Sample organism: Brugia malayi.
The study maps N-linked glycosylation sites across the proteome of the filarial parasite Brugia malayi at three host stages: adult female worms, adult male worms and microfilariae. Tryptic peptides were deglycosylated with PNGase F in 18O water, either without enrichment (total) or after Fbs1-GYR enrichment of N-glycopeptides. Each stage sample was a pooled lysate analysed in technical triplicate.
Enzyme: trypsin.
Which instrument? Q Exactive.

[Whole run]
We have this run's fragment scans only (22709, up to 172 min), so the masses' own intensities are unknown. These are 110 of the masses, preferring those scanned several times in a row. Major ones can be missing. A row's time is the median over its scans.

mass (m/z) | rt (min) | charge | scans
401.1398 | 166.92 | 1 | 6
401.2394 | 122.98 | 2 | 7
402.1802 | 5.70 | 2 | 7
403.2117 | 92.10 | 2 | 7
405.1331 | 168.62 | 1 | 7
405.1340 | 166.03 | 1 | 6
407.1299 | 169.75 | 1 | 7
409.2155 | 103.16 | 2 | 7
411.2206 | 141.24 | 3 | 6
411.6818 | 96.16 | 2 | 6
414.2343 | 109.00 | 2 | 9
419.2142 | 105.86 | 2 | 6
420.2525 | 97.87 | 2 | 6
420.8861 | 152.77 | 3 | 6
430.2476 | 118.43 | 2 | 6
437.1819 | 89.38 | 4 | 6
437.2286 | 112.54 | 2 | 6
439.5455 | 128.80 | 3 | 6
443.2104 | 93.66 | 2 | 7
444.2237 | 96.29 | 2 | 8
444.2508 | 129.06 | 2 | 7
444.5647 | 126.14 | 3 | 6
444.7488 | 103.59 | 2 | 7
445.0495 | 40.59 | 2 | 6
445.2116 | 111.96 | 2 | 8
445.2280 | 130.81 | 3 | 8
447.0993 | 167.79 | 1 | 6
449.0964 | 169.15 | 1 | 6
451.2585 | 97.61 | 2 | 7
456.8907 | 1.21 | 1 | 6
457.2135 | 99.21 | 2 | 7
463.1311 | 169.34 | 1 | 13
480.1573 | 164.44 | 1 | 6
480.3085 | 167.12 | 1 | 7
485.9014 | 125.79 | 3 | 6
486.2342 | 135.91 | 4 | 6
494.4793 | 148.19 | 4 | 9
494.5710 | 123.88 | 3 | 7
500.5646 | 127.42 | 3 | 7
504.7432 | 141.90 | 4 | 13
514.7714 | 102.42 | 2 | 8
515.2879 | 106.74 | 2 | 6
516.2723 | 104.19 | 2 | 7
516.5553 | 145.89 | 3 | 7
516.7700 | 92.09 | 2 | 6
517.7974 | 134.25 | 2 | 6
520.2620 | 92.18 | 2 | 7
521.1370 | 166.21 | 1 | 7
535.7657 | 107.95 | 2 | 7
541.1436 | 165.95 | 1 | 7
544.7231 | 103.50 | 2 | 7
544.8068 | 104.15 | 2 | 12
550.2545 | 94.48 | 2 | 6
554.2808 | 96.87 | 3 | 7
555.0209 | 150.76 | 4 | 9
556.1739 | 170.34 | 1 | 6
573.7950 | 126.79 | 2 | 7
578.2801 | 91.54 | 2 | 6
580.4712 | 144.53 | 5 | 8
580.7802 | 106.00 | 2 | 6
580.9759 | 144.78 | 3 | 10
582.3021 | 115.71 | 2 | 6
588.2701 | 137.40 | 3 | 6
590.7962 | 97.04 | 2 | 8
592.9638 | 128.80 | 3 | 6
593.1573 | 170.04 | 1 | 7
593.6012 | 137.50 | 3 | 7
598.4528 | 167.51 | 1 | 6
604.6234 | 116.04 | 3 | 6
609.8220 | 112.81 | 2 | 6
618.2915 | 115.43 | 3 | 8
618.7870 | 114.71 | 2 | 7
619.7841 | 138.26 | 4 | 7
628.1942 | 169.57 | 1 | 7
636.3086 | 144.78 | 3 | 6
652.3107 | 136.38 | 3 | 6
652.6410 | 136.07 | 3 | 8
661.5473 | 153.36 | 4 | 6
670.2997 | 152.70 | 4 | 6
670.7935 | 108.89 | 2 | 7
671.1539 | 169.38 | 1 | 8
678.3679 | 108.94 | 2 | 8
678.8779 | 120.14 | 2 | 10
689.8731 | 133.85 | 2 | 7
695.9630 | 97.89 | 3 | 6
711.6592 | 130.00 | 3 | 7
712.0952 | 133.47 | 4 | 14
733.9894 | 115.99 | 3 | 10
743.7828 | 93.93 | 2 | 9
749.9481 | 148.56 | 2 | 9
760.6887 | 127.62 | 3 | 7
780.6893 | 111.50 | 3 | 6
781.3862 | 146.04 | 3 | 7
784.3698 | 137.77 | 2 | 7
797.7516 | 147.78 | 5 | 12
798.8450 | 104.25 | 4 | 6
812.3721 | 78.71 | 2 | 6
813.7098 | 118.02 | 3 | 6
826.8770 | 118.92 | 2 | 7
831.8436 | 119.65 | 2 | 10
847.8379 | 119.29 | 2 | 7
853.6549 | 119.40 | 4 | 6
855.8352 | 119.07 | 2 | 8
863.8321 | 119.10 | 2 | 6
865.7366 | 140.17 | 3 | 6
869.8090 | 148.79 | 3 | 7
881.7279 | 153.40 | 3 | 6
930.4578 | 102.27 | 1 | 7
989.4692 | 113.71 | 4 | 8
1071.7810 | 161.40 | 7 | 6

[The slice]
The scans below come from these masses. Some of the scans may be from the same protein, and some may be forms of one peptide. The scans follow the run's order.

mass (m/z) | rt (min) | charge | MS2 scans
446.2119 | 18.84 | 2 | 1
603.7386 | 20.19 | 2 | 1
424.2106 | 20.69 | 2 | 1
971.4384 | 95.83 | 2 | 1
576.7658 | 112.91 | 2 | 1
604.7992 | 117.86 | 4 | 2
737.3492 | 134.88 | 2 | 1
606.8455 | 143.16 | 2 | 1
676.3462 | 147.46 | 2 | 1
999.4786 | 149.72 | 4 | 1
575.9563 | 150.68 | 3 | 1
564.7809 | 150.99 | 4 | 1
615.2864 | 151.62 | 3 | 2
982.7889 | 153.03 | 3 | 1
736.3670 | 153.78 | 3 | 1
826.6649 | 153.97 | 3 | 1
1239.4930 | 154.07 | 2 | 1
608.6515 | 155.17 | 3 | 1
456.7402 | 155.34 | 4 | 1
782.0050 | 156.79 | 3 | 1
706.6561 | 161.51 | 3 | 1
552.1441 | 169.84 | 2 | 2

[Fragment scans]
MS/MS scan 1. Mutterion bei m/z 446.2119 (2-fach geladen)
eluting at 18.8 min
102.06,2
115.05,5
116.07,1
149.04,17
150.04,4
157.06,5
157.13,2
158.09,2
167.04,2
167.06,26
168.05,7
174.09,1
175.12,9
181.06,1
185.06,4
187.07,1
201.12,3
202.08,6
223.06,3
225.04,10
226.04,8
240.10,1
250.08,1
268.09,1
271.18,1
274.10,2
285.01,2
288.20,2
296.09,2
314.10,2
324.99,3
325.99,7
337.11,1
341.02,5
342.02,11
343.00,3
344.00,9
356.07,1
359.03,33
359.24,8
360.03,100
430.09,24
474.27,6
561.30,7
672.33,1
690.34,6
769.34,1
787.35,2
Putative peptide: SNESDAIR
Estimated probability: 0.99
Protein: BMA-UBC-13 (bma-ubc-13.2, A0A0K0JYC0)
Ions assigned: 102.06 = E immonium; 158.09 = y1-NH3; 174.09 = a2; 175.12 = y1; 185.06 = b2-NH3; 202.08 = b2; 271.18 = y2-NH3; 288.20 = y2; 314.10 = b3-NH3; 359.24 = y3; 474.27 = y4; 561.30 = y5; 672.33 = y6-H2O; 690.34 = y6; 787.35 = y7-NH3

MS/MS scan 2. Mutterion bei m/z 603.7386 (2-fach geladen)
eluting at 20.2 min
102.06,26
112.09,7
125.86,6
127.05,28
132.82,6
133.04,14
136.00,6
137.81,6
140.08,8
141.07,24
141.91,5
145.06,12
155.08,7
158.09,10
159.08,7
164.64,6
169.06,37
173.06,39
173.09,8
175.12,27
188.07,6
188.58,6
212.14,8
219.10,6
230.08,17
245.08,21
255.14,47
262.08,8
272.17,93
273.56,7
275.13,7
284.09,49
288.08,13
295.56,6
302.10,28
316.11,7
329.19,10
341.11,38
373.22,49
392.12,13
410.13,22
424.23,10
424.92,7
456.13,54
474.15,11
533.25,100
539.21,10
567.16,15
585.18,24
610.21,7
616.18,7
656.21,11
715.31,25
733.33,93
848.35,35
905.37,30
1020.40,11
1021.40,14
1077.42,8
Putative peptide: EGDGDEAC[+57.0215]TPR
Estimated probability: 0.99
Protein: Phosphoglycerate mutase family protein (Bm6322, A0A4E9FJB8)
Ions assigned: 102.06 = a1; 112.09 = R-NH3 immonium; 133.04 = C(cam) immonium; 145.06 = int. GD-CO; 158.09 = y1-NH3; 159.08 = a2; 169.06 = b2-H2O; 173.06 = int. GD; 175.12 = y1; 230.08 = int. GDG; 245.08 = int. DE; 255.14 = y2-NH3; 262.08 = int. C[+57.0215]T; 272.17 = y2; 284.09 = b3-H2O; 288.08 = int. DGD; 302.10 = b3; 316.11 = int. DEA; 341.11 = b4-H2O; 373.22 = y3; 456.13 = b5-H2O; 474.15 = b5; 533.25 = y4; 539.21 = y10++; 585.18 = b6-H2O; 656.21 = b7-H2O; 715.31 = y6-H2O; 733.33 = y6; 848.35 = y7; 905.37 = y8; 1020.40 = y9; 1077.42 = y10

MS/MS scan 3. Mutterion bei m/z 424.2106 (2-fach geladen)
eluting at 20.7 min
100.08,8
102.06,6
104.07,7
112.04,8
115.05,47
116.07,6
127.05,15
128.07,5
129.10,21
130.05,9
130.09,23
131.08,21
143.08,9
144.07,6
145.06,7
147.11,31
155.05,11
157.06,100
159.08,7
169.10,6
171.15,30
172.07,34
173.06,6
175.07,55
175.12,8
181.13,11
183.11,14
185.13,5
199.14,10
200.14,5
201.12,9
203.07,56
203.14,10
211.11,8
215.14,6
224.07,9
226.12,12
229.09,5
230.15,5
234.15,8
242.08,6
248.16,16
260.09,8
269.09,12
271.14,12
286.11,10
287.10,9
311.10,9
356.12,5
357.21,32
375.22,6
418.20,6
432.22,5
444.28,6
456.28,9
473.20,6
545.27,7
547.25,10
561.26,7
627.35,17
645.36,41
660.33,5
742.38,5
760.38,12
Putative peptide: SDNSPLSK
Estimated probability: 0.80
Not ruled out: something unlisted [0.20]
Protein: Phosphoglycerate mutase family protein (Bm6322, A0A4E9FJB8), if the peptide is right
Ions assigned: 129.10 = y1-H2O; 130.09 = y1-NH3; 147.11 = y1; 175.07 = a2; 203.07 = b2; 234.15 = y2; 444.28 = y4; 627.35 = y6-H2O; 645.36 = y6; 742.38 = y7-H2O; 760.38 = y7

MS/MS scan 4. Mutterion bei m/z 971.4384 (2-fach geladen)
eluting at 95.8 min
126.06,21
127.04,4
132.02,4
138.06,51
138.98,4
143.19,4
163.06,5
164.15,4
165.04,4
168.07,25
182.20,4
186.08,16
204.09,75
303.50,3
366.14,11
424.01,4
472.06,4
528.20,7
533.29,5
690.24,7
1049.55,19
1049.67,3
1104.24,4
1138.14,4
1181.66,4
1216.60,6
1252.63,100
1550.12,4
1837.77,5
Putative peptide: no reliable match

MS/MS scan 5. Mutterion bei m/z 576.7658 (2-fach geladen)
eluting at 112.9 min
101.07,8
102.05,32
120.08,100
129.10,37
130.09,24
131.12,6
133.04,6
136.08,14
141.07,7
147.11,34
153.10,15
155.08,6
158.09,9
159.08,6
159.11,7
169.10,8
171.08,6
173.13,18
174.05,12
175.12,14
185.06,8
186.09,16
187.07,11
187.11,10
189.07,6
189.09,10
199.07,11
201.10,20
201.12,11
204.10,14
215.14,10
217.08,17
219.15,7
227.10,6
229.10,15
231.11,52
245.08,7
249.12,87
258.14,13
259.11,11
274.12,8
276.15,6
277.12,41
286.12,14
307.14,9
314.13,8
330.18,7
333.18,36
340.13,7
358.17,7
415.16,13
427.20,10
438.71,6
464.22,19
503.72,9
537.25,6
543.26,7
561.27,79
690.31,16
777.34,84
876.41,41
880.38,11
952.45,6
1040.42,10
Putative peptide: EFVSEPMGEK
Estimated probability: 0.99
Protein: Barrier-to-autointegration factor 1 (Bma-baf-1, A0A0K0J385)
Ions assigned: 102.05 = a1; 120.08 = F immonium; 129.10 = y1-H2O; 130.09 = y1-NH3; 147.11 = y1; 159.08 = int. GE-CO; 159.11 = int. VS-CO; 169.10 = int. VS-H2O; 187.07 = int. GE; 187.11 = int. VS; 189.07 = int. MG; 189.09 = int. SE-CO; 199.07 = int. SE-H2O; 201.10 = int. PM-CO; 217.08 = int. SE; 227.10 = int. EP; 229.10 = int. PM; 249.12 = a2; 258.14 = y2-H2O; 259.11 = b2-H2O; 276.15 = y2; 277.12 = b2; 286.12 = int. PMG; 314.13 = int. SEP; 333.18 = y3; 358.17 = b3-H2O; 415.16 = int. EPMG; 438.71 = y8++; 464.22 = y4; 503.72 = y9-NH3++; 543.26 = y5-H2O; 561.27 = y5; 690.31 = y6; 777.34 = y7; 876.41 = y8

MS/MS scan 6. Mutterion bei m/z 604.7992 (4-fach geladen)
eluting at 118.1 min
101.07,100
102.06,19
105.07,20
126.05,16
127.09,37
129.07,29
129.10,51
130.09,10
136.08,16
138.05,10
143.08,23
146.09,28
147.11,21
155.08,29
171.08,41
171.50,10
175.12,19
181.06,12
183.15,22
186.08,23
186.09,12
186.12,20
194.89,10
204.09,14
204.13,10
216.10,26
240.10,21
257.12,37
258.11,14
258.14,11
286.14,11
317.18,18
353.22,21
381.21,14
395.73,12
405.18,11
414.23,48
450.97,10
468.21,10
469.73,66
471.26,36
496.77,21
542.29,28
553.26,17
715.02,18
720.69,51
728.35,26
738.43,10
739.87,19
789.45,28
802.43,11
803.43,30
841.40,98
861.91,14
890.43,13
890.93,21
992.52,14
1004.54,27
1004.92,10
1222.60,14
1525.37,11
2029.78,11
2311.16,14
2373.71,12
Putative peptide: unknown

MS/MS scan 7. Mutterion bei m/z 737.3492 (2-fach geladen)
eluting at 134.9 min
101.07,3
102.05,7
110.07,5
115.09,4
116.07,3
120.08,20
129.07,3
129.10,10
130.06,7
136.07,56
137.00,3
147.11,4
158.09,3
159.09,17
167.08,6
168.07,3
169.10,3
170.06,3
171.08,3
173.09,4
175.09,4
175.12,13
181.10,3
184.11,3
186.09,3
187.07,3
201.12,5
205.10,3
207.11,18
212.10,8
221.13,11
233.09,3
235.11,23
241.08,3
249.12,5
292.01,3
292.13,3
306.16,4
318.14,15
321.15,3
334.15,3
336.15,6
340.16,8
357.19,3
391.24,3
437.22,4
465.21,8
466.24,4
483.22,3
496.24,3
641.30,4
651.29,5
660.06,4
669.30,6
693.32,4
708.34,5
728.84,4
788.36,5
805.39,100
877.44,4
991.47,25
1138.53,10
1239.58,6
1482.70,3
Putative peptide: YATFWPNQQYR
Estimated probability: 0.99
Protein: Bm220 (Bm220, A0A0K0J4W9)
Ions assigned: 101.07 = Q immonium; 120.08 = F immonium; 136.07 = Y immonium; 158.09 = y1-NH3; 159.09 = W immonium; 173.09 = int. AT; 175.12 = y1; 184.11 = int. PN-CO; 207.11 = a2; 212.10 = int. PN; 221.13 = int. TF-CO; 235.11 = b2; 249.12 = int. TF; 292.13 = int. QY; 306.16 = int. FW-CO; 318.14 = b3-H2O; 321.15 = y2-NH3; 334.15 = int. FW; 336.15 = b3; 340.16 = int. PNQ; 465.21 = b4-H2O; 466.24 = y3; 483.22 = b4; 496.24 = y7++; 641.30 = a5; 651.29 = b5-H2O; 669.30 = b5; 708.34 = y5; 728.84 = parent-NH3++; 788.36 = y6-NH3; 805.39 = y6; 991.47 = y7; 1138.53 = y8; 1239.58 = y9

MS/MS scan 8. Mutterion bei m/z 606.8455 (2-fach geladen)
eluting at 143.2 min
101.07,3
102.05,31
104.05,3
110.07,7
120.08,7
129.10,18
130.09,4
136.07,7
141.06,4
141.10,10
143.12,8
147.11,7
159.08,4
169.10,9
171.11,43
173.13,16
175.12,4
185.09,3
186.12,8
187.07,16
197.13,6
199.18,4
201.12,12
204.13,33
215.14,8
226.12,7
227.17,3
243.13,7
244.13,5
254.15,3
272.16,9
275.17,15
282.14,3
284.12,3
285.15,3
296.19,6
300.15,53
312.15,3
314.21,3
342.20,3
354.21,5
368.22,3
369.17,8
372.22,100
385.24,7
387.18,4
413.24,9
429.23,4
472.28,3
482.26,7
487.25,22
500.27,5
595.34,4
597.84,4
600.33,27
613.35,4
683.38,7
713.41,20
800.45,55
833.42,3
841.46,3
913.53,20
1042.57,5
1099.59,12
Putative peptide: LGELSLLDPAGK
Estimated probability: 0.99
Protein: arginine kinase (Bm4803, A0A0H5S1A6)
Ions assigned: 102.05 = E immonium; 129.10 = y1-H2O; 130.09 = y1-NH3; 141.10 = int. PA-CO; 143.12 = a2; 147.11 = y1; 159.08 = int. GE-CO; 169.10 = int. PA; 171.11 = b2; 173.13 = int. LS-CO; 186.12 = y2-H2O; 187.07 = int. GE; 199.18 = int. LL-CO; 201.12 = int. LS; 204.13 = y2; 215.14 = int. EL-CO; 226.12 = int. PAG; 227.17 = int. LL; 243.13 = int. EL; 272.16 = a3; 275.17 = y3; 282.14 = b3-H2O; 284.12 = int. DPA; 296.19 = int. LSL-H2O; 300.15 = b3; 314.21 = int. LSL; 342.20 = int. LLD; 354.21 = y4-H2O; 372.22 = y4; 385.24 = a4; 387.18 = int. GELS; 413.24 = b4; 429.23 = int. SLLD; 482.26 = b5-H2O; 487.25 = y5; 500.27 = b5; 595.34 = b6-H2O; 597.84 = parent-H2O++; 600.33 = y6; 613.35 = b6; 713.41 = y7; 800.45 = y8; 841.46 = b8; 913.53 = y9; 1042.57 = y10; 1099.59 = y11

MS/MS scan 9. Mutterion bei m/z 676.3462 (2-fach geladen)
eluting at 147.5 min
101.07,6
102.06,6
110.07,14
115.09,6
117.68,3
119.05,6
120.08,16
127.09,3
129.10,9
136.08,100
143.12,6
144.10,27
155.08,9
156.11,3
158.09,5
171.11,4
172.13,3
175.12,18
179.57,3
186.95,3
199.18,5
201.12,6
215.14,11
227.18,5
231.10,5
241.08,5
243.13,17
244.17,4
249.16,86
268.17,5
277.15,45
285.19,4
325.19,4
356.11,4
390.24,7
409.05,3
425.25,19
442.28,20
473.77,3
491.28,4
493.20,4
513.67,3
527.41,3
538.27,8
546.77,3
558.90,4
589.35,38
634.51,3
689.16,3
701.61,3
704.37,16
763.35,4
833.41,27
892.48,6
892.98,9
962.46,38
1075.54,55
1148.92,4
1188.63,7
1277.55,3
Putative peptide: YLLEEDFPGIR
Estimated probability: 0.99
Protein: BMA-RME-1, isoform a (Bma-rme-1, A0A1P6C784)
Ions assigned: 102.06 = E immonium; 120.08 = F immonium; 127.09 = int. PG-CO; 136.08 = Y immonium; 143.12 = int. GI-CO; 155.08 = int. PG; 158.09 = y1-NH3; 171.11 = int. GI; 175.12 = y1; 199.18 = int. LL-CO; 215.14 = int. LE-CO; 227.18 = int. LL; 243.13 = int. LE; 249.16 = a2; 268.17 = int. PGI; 277.15 = b2; 390.24 = b3; 425.25 = y4-NH3; 442.28 = y4; 538.27 = y9++; 589.35 = y5; 704.37 = y6; 763.35 = b6; 833.41 = y7; 962.46 = y8; 1075.54 = y9; 1188.63 = y10

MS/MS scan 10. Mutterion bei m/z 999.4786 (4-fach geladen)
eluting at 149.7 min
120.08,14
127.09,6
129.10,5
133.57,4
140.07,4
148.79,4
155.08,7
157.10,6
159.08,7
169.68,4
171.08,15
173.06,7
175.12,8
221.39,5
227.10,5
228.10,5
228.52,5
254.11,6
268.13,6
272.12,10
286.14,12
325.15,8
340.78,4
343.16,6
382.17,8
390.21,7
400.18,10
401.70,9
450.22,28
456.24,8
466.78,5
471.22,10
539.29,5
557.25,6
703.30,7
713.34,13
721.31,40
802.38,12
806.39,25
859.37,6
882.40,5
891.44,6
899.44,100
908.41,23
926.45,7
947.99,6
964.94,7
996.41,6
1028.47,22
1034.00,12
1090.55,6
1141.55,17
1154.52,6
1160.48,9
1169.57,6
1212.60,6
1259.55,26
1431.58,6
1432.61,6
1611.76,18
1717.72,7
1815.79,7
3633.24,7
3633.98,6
Putative peptide: none found

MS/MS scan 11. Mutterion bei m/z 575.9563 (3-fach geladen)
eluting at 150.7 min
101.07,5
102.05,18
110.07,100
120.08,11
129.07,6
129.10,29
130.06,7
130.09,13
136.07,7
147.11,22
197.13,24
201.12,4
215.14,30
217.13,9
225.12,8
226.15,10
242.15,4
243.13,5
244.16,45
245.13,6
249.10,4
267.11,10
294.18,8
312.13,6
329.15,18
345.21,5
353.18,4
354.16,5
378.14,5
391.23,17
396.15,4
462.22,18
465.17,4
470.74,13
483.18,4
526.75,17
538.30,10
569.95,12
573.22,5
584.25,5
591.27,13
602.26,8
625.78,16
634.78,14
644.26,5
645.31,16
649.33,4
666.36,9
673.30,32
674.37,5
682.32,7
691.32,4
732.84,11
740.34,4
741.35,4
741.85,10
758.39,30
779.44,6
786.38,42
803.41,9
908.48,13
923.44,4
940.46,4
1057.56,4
Putative peptide: RGDWSAIHEESITPK
Estimated probability: 0.99
Protein: Signal peptidase complex subunit 3 (bma-spcs-3, A0A0K0J036)
Ions assigned: 102.05 = E immonium; 110.07 = H immonium; 129.10 = y1-H2O; 130.09 = y1-NH3; 147.11 = y1; 197.13 = int. IT-H2O; 201.12 = int. SI; 215.14 = int. IT; 226.15 = y2-H2O; 244.16 = y2; 249.10 = int. HE-H2O; 267.11 = int. HE; 312.13 = b3-NH3; 329.15 = b3; 345.21 = y3; 378.14 = int. HEE-H2O; 396.15 = int. HEE; 462.22 = b8++; 470.74 = y8++; 483.18 = int. HEES; 526.75 = b9++; 569.95 = parent-H2O+++; 584.25 = b5-H2O; 591.27 = b10++; 602.26 = b5; 625.78 = b11-H2O++; 634.78 = b11++; 645.31 = a6; 673.30 = b6; 674.37 = y6; 682.32 = b12-H2O++; 691.32 = b12++; 732.84 = b13-H2O++; 741.85 = b13++; 758.39 = a7; 786.38 = b7; 803.41 = y7; 923.44 = b8; 940.46 = y8

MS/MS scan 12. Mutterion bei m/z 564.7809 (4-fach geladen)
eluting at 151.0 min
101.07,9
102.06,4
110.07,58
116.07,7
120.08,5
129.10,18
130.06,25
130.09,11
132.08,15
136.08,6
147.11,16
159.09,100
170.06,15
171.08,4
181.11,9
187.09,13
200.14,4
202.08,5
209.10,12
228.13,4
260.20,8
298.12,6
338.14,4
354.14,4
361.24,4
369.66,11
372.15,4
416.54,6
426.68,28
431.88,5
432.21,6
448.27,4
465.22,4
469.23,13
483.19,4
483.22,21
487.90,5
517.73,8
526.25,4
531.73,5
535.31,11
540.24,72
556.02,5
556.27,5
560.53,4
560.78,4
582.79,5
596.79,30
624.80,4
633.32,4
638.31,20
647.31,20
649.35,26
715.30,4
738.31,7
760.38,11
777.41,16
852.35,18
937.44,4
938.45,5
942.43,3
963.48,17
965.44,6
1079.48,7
Putative peptide: HAEREDNINLTWQNSSTLK
Estimated probability: 0.99
Protein: Phosphoglycerate mutase family protein (Bm6322, A0A4E9FJB8)
Ions assigned: 101.07 = Q immonium; 102.06 = E immonium; 110.07 = H immonium; 129.10 = y1-H2O; 130.09 = y1-NH3; 147.11 = y1; 159.09 = W immonium; 181.11 = a2; 200.14 = int. NI-CO; 202.08 = int. NS; 209.10 = b2; 228.13 = int. NI; 260.20 = y2; 338.14 = b3; 361.24 = y3; 369.66 = b6++; 426.68 = b7++; 431.88 = b11+++; 432.21 = b11+++ isotope; 448.27 = y4; 483.22 = b8++; 531.73 = b9-NH3++; 535.31 = y5; 540.24 = b9++; 560.53 = parent-NH3++++; 560.78 = parent-NH3++++ isotope; 596.79 = b10++; 638.31 = b11-H2O++; 647.31 = b11++; 649.35 = y6; 738.31 = b6; 760.38 = y7-NH3; 777.41 = y7; 852.35 = b7; 937.44 = a8; 938.45 = a8 isotope; 963.48 = y8; 965.44 = b8; 1079.48 = b9

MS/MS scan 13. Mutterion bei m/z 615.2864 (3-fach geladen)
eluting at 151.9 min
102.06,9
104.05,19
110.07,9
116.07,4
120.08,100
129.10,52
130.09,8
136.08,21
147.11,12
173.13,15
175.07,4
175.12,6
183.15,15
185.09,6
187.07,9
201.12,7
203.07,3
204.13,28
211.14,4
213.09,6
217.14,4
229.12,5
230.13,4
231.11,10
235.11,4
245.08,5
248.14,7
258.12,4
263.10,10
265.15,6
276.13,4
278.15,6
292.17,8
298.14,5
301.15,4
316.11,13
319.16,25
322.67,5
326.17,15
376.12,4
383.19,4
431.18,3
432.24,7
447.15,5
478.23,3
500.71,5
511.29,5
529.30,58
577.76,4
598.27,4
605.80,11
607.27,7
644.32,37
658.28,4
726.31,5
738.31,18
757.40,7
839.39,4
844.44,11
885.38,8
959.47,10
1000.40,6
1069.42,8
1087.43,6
Putative peptide: YKADEMFDSLDPIDGK
Estimated probability: 0.99
Protein: BMA-RME-1, isoform a (Bma-rme-1, A0A1P6C784)
Ions assigned: 102.06 = E immonium; 104.05 = M immonium; 120.08 = F immonium; 129.10 = y1-H2O; 130.09 = y1-NH3; 136.08 = Y immonium; 147.11 = y1; 173.13 = int. SL-CO; 175.07 = int. DS-CO; 183.15 = int. PI-CO; 185.09 = int. DP-CO; 187.07 = int. AD; 201.12 = int. SL; 203.07 = int. DS; 204.13 = y2; 211.14 = int. PI; 213.09 = int. DP; 229.12 = int. LD; 235.11 = int. FD-CO; 245.08 = int. DE; 263.10 = int. FD; 265.15 = y5++; 292.17 = b2; 301.15 = y3-H2O; 316.11 = int. ADE; 319.16 = y3; 322.67 = y6++; 326.17 = int. LDP; 376.12 = int. DEM; 383.19 = int. PIDG; 431.18 = int. DSLD; 432.24 = y4; 447.15 = int. ADEM; 478.23 = b4; 500.71 = b8++; 511.29 = y5-H2O; 529.30 = y5; 607.27 = b5; 644.32 = y6; 658.28 = b11++; 738.31 = b6; 757.40 = y7; 844.44 = y8; 885.38 = b7; 959.47 = y9; 1000.40 = b8; 1069.42 = b9-H2O; 1087.43 = b9

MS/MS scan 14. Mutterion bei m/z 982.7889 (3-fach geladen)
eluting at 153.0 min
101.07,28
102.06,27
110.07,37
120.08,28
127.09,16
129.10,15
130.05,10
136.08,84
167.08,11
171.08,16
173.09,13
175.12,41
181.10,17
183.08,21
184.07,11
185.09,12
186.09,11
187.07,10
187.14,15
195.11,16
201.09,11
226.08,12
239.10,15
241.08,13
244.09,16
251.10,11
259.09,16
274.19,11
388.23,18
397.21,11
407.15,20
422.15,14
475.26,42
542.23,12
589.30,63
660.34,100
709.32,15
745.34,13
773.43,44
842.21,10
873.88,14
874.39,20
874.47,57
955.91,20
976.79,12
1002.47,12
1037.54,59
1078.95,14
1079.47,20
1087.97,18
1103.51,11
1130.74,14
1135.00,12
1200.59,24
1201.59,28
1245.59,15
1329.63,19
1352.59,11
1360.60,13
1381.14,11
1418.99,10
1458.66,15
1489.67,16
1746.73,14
Putative peptide: YDQILHMTTAADGAEEYYTLANSNVR
Estimated probability: 0.99
Protein: BMA-UNC-132 (Bma-unc-132, A0A1I9GCW8)
Ions assigned: 101.07 = Q immonium; 102.06 = E immonium; 110.07 = H immonium; 136.08 = Y immonium; 173.09 = int. TA; 175.12 = y1; 183.08 = int. AE-H2O; 186.09 = int. AN; 187.07 = int. AD; 201.09 = int. AE; 241.08 = int. EE-H2O; 244.09 = int. DQ; 251.10 = a2; 259.09 = int. EE; 274.19 = y2; 388.23 = y3; 407.15 = b3; 422.15 = int. EEY; 475.26 = y4; 589.30 = y5; 660.34 = y6; 709.32 = b13++; 773.43 = y7; 873.88 = b16++; 874.39 = b16++ isotope; 874.47 = y8; 976.79 = parent-H2O+++; 1002.47 = b8; 1037.54 = y9; 1078.95 = b19-NH3++; 1103.51 = b9; 1135.00 = b20-H2O++; 1200.59 = y10; 1201.59 = y10 isotope; 1245.59 = b11; 1329.63 = y11; 1360.60 = b12; 1458.66 = y12; 1746.73 = b16

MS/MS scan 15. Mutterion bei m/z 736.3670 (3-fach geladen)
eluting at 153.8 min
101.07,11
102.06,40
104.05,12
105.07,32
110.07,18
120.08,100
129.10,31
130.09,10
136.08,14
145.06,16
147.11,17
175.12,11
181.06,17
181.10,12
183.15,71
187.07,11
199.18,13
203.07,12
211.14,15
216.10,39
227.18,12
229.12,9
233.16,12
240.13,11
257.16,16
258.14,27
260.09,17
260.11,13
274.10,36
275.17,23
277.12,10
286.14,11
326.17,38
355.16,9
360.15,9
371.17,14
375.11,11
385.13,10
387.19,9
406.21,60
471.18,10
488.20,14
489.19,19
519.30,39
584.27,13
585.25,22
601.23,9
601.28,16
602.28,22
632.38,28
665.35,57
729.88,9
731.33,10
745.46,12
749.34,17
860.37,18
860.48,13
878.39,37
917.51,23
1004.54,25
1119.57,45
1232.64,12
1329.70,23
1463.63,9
Putative peptide: SQSGELFEPIDSGDLLIMQK
Estimated probability: 0.99
Protein: Lectin C-type domain containing protein (Bm18103, A0A5S6PF54)
Ions assigned: 101.07 = Q immonium; 102.06 = E immonium; 104.05 = M immonium; 120.08 = F immonium; 129.10 = y1-H2O; 130.09 = y1-NH3; 145.06 = int. SG; 147.11 = y1; 183.15 = int. PI-CO; 187.07 = int. GE; 199.18 = int. LL-CO; 203.07 = int. DS; 211.14 = int. PI; 216.10 = b2; 227.18 = int. LL; 229.12 = int. ID; 257.16 = y2-H2O; 258.14 = y2-NH3; 260.09 = int. DSG; 260.11 = int. MQ; 274.10 = int. SGE; 275.17 = y2; 277.12 = int. FE; 286.14 = int. GDL; 326.17 = int. PID; 360.15 = b4; 375.11 = int. DSGD; 387.19 = int. SGEL; 406.21 = y3; 471.18 = b5-H2O; 489.19 = b5; 519.30 = y4; 584.27 = b6-H2O; 585.25 = b6-NH3; 602.28 = b6; 632.38 = y5; 665.35 = y12++; 729.88 = y13++; 731.33 = b7-H2O; 745.46 = y6; 749.34 = b7; 860.37 = b8-H2O; 860.48 = y7; 878.39 = b8; 917.51 = y8; 1004.54 = y9; 1119.57 = y10; 1232.64 = y11; 1329.70 = y12

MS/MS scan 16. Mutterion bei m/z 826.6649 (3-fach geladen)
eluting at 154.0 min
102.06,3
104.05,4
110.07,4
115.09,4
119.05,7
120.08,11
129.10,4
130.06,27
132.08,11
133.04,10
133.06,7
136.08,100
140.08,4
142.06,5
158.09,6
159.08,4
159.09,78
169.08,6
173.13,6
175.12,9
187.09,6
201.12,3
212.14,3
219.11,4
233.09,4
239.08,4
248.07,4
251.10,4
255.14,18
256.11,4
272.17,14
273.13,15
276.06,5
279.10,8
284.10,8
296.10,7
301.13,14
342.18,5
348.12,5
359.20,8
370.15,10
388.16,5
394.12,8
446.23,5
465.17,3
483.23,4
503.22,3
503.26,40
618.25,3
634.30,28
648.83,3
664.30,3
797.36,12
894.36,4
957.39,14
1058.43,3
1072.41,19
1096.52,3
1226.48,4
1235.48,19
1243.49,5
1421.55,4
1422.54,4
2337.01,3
Putative peptide: NWSLYDDYWYDC[+57.0215]YMGSSPR
Estimated probability: 0.99
Protein: Bm220 (Bm220, A0A0K0J4W9)
Ions assigned: 104.05 = M immonium; 133.04 = C(cam) immonium; 136.08 = Y immonium; 158.09 = y1-NH3; 159.09 = W immonium; 173.13 = int. SL-CO; 175.12 = y1; 201.12 = int. SL; 248.07 = int. DC[+57.0215]-CO; 251.10 = int. YD-CO; 255.14 = y2-NH3; 272.17 = y2; 273.13 = a2; 276.06 = int. DC[+57.0215]; 279.10 = int. YD; 284.10 = b2-NH3; 301.13 = b2; 342.18 = y3-NH3; 359.20 = y3; 370.15 = b3-H2O; 388.16 = b3; 394.12 = int. YDD; 446.23 = y4; 465.17 = int. DYW; 483.23 = b4-H2O; 503.26 = y5; 618.25 = y10++; 634.30 = y6; 664.30 = b5; 797.36 = y7; 894.36 = b7; 957.39 = y8; 1072.41 = y9; 1226.48 = b9-NH3; 1235.48 = y10; 1243.49 = b9; 1421.55 = y11

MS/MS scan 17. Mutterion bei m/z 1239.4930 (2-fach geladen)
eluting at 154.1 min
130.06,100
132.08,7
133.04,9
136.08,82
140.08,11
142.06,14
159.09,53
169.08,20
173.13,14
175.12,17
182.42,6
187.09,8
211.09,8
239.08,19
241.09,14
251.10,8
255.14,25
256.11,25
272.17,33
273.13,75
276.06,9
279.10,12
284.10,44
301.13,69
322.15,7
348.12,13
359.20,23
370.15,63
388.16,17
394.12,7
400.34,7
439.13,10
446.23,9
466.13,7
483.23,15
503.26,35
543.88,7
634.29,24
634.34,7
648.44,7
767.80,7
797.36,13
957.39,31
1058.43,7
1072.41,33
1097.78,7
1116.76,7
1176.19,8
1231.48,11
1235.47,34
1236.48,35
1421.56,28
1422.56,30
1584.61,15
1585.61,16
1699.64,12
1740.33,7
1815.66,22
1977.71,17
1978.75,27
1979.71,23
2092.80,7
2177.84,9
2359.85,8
The same neutral mass as scan 16, at another charge and at about the same time. The peaks in common include scan 16's y4, y5, y6, y7, y8, y9, y10 and y11.
Putative peptide: NWSLYDDYWYDC[+57.0215]YMGSSPR
Estimated probability: 0.99
Protein: Bm220 (Bm220, A0A0K0J4W9)
Ions assigned: 133.04 = C(cam) immonium; 136.08 = Y immonium; 159.09 = W immonium; 175.12 = y1; 251.10 = int. YD-CO; 255.14 = y2-NH3; 272.17 = y2; 273.13 = a2; 276.06 = int. DC[+57.0215]; 279.10 = int. YD; 284.10 = b2-NH3; 301.13 = b2; 359.20 = y3; 370.15 = b3-H2O; 388.16 = b3; 394.12 = int. YDD; 439.13 = int. YDC[+57.0215]; 446.23 = y4; 483.23 = b4-H2O; 503.26 = y5; 634.29 = y6; 797.36 = y7; 957.39 = y8; 1072.41 = y9; 1235.47 = y10; 1236.48 = y10 isotope; 1421.56 = y11; 1422.56 = y11 isotope; 1584.61 = y12; 1585.61 = y12 isotope; 1699.64 = y13; 1977.71 = y15; 2177.84 = y17

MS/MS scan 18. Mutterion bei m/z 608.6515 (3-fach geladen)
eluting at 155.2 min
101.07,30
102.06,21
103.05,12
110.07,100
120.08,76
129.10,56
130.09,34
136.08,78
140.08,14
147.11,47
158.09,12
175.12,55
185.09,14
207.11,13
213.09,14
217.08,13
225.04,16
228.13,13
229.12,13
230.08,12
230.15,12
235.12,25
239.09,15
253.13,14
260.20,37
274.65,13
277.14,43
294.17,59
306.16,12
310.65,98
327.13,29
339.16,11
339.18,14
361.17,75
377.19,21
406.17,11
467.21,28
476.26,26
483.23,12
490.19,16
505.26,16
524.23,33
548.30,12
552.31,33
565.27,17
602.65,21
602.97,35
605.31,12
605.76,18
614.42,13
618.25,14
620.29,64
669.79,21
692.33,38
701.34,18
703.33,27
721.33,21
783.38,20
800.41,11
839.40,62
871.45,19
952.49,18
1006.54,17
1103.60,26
Putative peptide: HRPNDTPDNYQLLLK
Estimated probability: 0.99
Protein: Bm9132 (bma-exc-15, A0A0J9Y988)
Ions assigned: 101.07 = Q immonium; 110.07 = H immonium; 129.10 = y1-H2O; 130.09 = y1-NH3; 136.08 = Y immonium; 147.11 = y1; 185.09 = int. PD-CO; 213.09 = int. PD; 217.08 = int. DT; 230.08 = int. ND; 253.13 = b4++; 260.20 = y2; 277.14 = b2-NH3; 294.17 = b2; 310.65 = b5++; 327.13 = int. PND; 361.17 = b6++; 406.17 = int. NYQ; 467.21 = b8++; 483.23 = int. RPND; 490.19 = int. PDNY; 505.26 = b4; 524.23 = b9++; 552.31 = y9++; 602.65 = parent-H2O+++; 602.97 = parent-NH3+++; 605.76 = b10++; 614.42 = y5; 618.25 = int. PDNYQ; 620.29 = b5; 669.79 = b11++; 703.33 = b6-H2O; 721.33 = b6; 1006.54 = y8; 1103.60 = y9

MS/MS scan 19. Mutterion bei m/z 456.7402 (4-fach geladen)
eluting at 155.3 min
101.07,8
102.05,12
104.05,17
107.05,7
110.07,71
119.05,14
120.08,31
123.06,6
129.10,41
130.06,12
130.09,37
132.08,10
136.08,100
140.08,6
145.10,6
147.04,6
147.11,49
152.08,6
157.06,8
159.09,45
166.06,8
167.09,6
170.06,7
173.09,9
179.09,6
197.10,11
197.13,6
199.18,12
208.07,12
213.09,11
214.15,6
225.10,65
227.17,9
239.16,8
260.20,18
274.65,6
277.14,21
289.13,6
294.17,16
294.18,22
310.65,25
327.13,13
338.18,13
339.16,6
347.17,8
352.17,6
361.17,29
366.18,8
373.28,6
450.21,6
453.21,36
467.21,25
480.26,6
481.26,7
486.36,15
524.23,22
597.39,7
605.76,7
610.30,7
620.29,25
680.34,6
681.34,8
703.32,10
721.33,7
The same neutral mass as scan 18, in a different charge state and at about the same time. Recurring here: scan 18's b5++, b6, b6++, b8++, b9++, b10++, y1 and y2.
Putative peptide: HRPNDTPDNYQLLLK
Estimated probability: 0.99
Protein: Bm9132 (bma-exc-15, A0A0J9Y988)
Ions assigned: 101.07 = Q immonium; 110.07 = H immonium; 129.10 = y1-H2O; 130.09 = y1-NH3; 136.08 = Y immonium; 147.11 = y1; 199.18 = int. LL-CO; 213.09 = int. PD; 227.17 = int. LL; 260.20 = y2; 277.14 = b2-NH3; 294.17 = b2; 310.65 = b5++; 327.13 = int. PND; 352.17 = b6-H2O++; 361.17 = b6++; 373.28 = y3; 467.21 = b8++; 486.36 = y4; 524.23 = b9++; 597.39 = y5-NH3; 605.76 = b10++; 620.29 = b5; 703.32 = b6-H2O; 721.33 = b6
Probable co-eluting peptide: SHLDMTAEWFK, charge 3, m/z 455.55; its peaks: 225.10 = b2; 294.18 = y2; 338.18 = b3; 453.21 = b4; 480.26 = y3; 680.34 = y5

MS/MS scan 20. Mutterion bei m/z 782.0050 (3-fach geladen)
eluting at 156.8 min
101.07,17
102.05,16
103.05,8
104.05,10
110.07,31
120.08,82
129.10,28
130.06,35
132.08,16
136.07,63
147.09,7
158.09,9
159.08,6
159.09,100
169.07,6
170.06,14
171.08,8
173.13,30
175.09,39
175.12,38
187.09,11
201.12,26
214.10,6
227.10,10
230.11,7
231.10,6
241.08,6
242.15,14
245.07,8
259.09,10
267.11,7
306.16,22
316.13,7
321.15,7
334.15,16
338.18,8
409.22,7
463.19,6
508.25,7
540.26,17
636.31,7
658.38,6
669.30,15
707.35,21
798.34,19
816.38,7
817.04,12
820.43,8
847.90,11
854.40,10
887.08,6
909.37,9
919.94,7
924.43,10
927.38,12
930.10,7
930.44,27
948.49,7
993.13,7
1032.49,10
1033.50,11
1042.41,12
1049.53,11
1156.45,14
Putative peptide: TVLQNMEWWNDEEEMAYR
Estimated probability: 0.99
Protein: 2-oxoisovalerate dehydrogenase subunit alpha (bma-bckd-1a, A0A0H5S2B9)
Ions assigned: 101.07 = Q immonium; 102.05 = E immonium; 104.05 = M immonium; 136.07 = Y immonium; 158.09 = y1-NH3; 159.09 = W immonium; 173.13 = a2; 175.12 = y1; 201.12 = b2; 321.15 = y2-NH3; 338.18 = y2; 409.22 = y3; 540.26 = y4; 669.30 = y5; 798.34 = y6; 909.37 = y7-H2O; 927.38 = y7; 1042.41 = y8; 1156.45 = y9

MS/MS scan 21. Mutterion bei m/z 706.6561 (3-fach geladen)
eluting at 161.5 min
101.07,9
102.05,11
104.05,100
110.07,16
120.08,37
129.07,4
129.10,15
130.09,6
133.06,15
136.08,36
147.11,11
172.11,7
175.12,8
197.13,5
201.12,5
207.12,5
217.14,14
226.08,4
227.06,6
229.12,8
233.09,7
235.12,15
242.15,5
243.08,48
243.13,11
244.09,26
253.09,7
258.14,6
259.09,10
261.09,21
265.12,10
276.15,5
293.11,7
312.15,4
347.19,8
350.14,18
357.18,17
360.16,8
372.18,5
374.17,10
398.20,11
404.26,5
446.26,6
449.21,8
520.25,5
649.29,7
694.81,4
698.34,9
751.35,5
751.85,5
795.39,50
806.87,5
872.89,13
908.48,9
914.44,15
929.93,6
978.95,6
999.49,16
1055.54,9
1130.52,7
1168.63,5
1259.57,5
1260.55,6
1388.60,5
Putative peptide: [+42.0106]-SMLDQLEEMGFPHDVAEK
Estimated probability: 0.99
Protein: BMA-UBXN-4, isoform a (bma-ubxn-1, A0A0K0JAQ5)
Ions assigned: 101.07 = Q immonium; 102.05 = a1; 104.05 = M immonium; 110.07 = H immonium; 120.08 = F immonium; 129.10 = y1-H2O; 130.09 = y1-NH3; 147.11 = y1; 201.12 = int. LD-CO; 207.12 = int. PH-CO; 229.12 = int. LD; 233.09 = a2; 235.12 = int. PH; 242.15 = int. QL; 243.08 = b2-H2O; 243.13 = int. LE; 244.09 = int. DQ; 253.09 = int. HD; 258.14 = y2-H2O; 259.09 = int. EE; 261.09 = b2; 276.15 = y2; 347.19 = y3; 350.14 = int. PHD; 357.18 = int. LDQ; 360.16 = int. MLD; 372.18 = int. LEE; 374.17 = b3; 398.20 = y7++; 446.26 = y4; 449.21 = int. PHDV; 520.25 = int. PHDVA; 649.29 = int. PHDVAE; 694.81 = y12++; 698.34 = y6; 751.35 = y13++; 751.85 = y13++ isotope; 795.39 = y7; 806.87 = y14-NH3++; 872.89 = y15++; 999.49 = y9; 1130.52 = y10; 1259.57 = y11; 1388.60 = y12
Probable co-eluting peptide: YEENDDSVLFLFEDTKR, charge 3, m/z 707.33; its peaks: 175.12 = y1; 293.11 = b2; 404.26 = y3; 908.48 = y7; 1055.54 = y8; 1168.63 = y9

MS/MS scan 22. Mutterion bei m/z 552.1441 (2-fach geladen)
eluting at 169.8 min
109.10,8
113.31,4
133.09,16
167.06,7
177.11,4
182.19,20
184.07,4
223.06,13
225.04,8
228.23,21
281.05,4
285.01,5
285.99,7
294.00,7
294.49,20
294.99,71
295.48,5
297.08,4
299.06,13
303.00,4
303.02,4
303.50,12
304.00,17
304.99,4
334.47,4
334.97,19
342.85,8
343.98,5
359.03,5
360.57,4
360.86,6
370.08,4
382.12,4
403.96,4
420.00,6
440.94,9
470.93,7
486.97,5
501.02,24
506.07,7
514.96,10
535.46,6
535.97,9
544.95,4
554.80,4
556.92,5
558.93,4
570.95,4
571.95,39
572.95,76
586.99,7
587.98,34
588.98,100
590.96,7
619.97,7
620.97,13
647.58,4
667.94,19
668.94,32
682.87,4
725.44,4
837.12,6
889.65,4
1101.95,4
Putative peptide: no confident match

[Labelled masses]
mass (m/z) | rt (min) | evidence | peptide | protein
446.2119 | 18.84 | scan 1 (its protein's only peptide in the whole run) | SNESDAIR | bma-ubc-13.2 (rests on one peptide)
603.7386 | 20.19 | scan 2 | EGDGDEAC[+57.0215]TPR | Phosphoglycerate mutase family protein (A0A4E9FJB8)
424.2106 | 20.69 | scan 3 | SDNSPLSK (uncertain) | Phosphoglycerate mutase family protein (A0A4E9FJB8), if the peptide is right
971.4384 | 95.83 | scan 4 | not assigned | -
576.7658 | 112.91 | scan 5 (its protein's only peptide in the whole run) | EFVSEPMGEK | Bma-baf-1 (rests on one peptide)
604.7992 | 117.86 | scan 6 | not assigned | -
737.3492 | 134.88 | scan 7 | YATFWPNQQYR | Bm220
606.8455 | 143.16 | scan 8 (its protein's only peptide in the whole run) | LGELSLLDPAGK | arginine kinase (A0A0H5S1A6) (rests on one peptide)
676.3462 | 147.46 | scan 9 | YLLEEDFPGIR | Bma-rme-1
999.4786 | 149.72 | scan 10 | not assigned | -
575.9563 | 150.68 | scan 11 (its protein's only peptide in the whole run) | RGDWSAIHEESITPK | bma-spcs-3 (rests on one peptide)
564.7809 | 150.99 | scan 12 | HAEREDNINLTWQNSSTLK | Phosphoglycerate mutase family protein (A0A4E9FJB8)
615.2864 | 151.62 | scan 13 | YKADEMFDSLDPIDGK | Bma-rme-1
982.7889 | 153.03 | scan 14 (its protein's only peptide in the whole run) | YDQILHMTTAADGAEEYYTLANSNVR | Bma-unc-132 (rests on one peptide)
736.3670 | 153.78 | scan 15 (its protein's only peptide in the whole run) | SQSGELFEPIDSGDLLIMQK | Lectin C-type domain containing protein (A0A5S6PF54) (rests on one peptide)
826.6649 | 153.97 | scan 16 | NWSLYDDYWYDC[+57.0215]YMGSSPR | Bm220
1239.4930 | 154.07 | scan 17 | NWSLYDDYWYDC[+57.0215]YMGSSPR | Bm220
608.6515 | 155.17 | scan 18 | HRPNDTPDNYQLLLK | bma-exc-15
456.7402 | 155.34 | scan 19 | HRPNDTPDNYQLLLK | bma-exc-15
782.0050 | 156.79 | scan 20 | TVLQNMEWWNDEEEMAYR | bma-bckd-1a
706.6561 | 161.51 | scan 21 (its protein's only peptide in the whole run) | [+42.0106]-SMLDQLEEMGFPHDVAEK | bma-ubxn-1 (rests on one peptide)
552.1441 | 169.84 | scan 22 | not assigned | -

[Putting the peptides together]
- Scans 2 and 12: 2 peptides of Phosphoglycerate mutase family protein (Bm6322, A0A4E9FJB8). These scans cover residues 14-32 and 132-142 of its 218 residues. Scan 3 may belong here too.
- Scans 7, 16 and 17: 2 peptides of Bm220 (Bm220, A0A0K0J4W9). These scans cover residues 26-55 of its 132 residues.
- Scans 9 and 13: 2 peptides of BMA-RME-1, isoform a (Bma-rme-1, A0A1P6C784). These scans cover residues 77-87 and 456-471 of its 552 residues.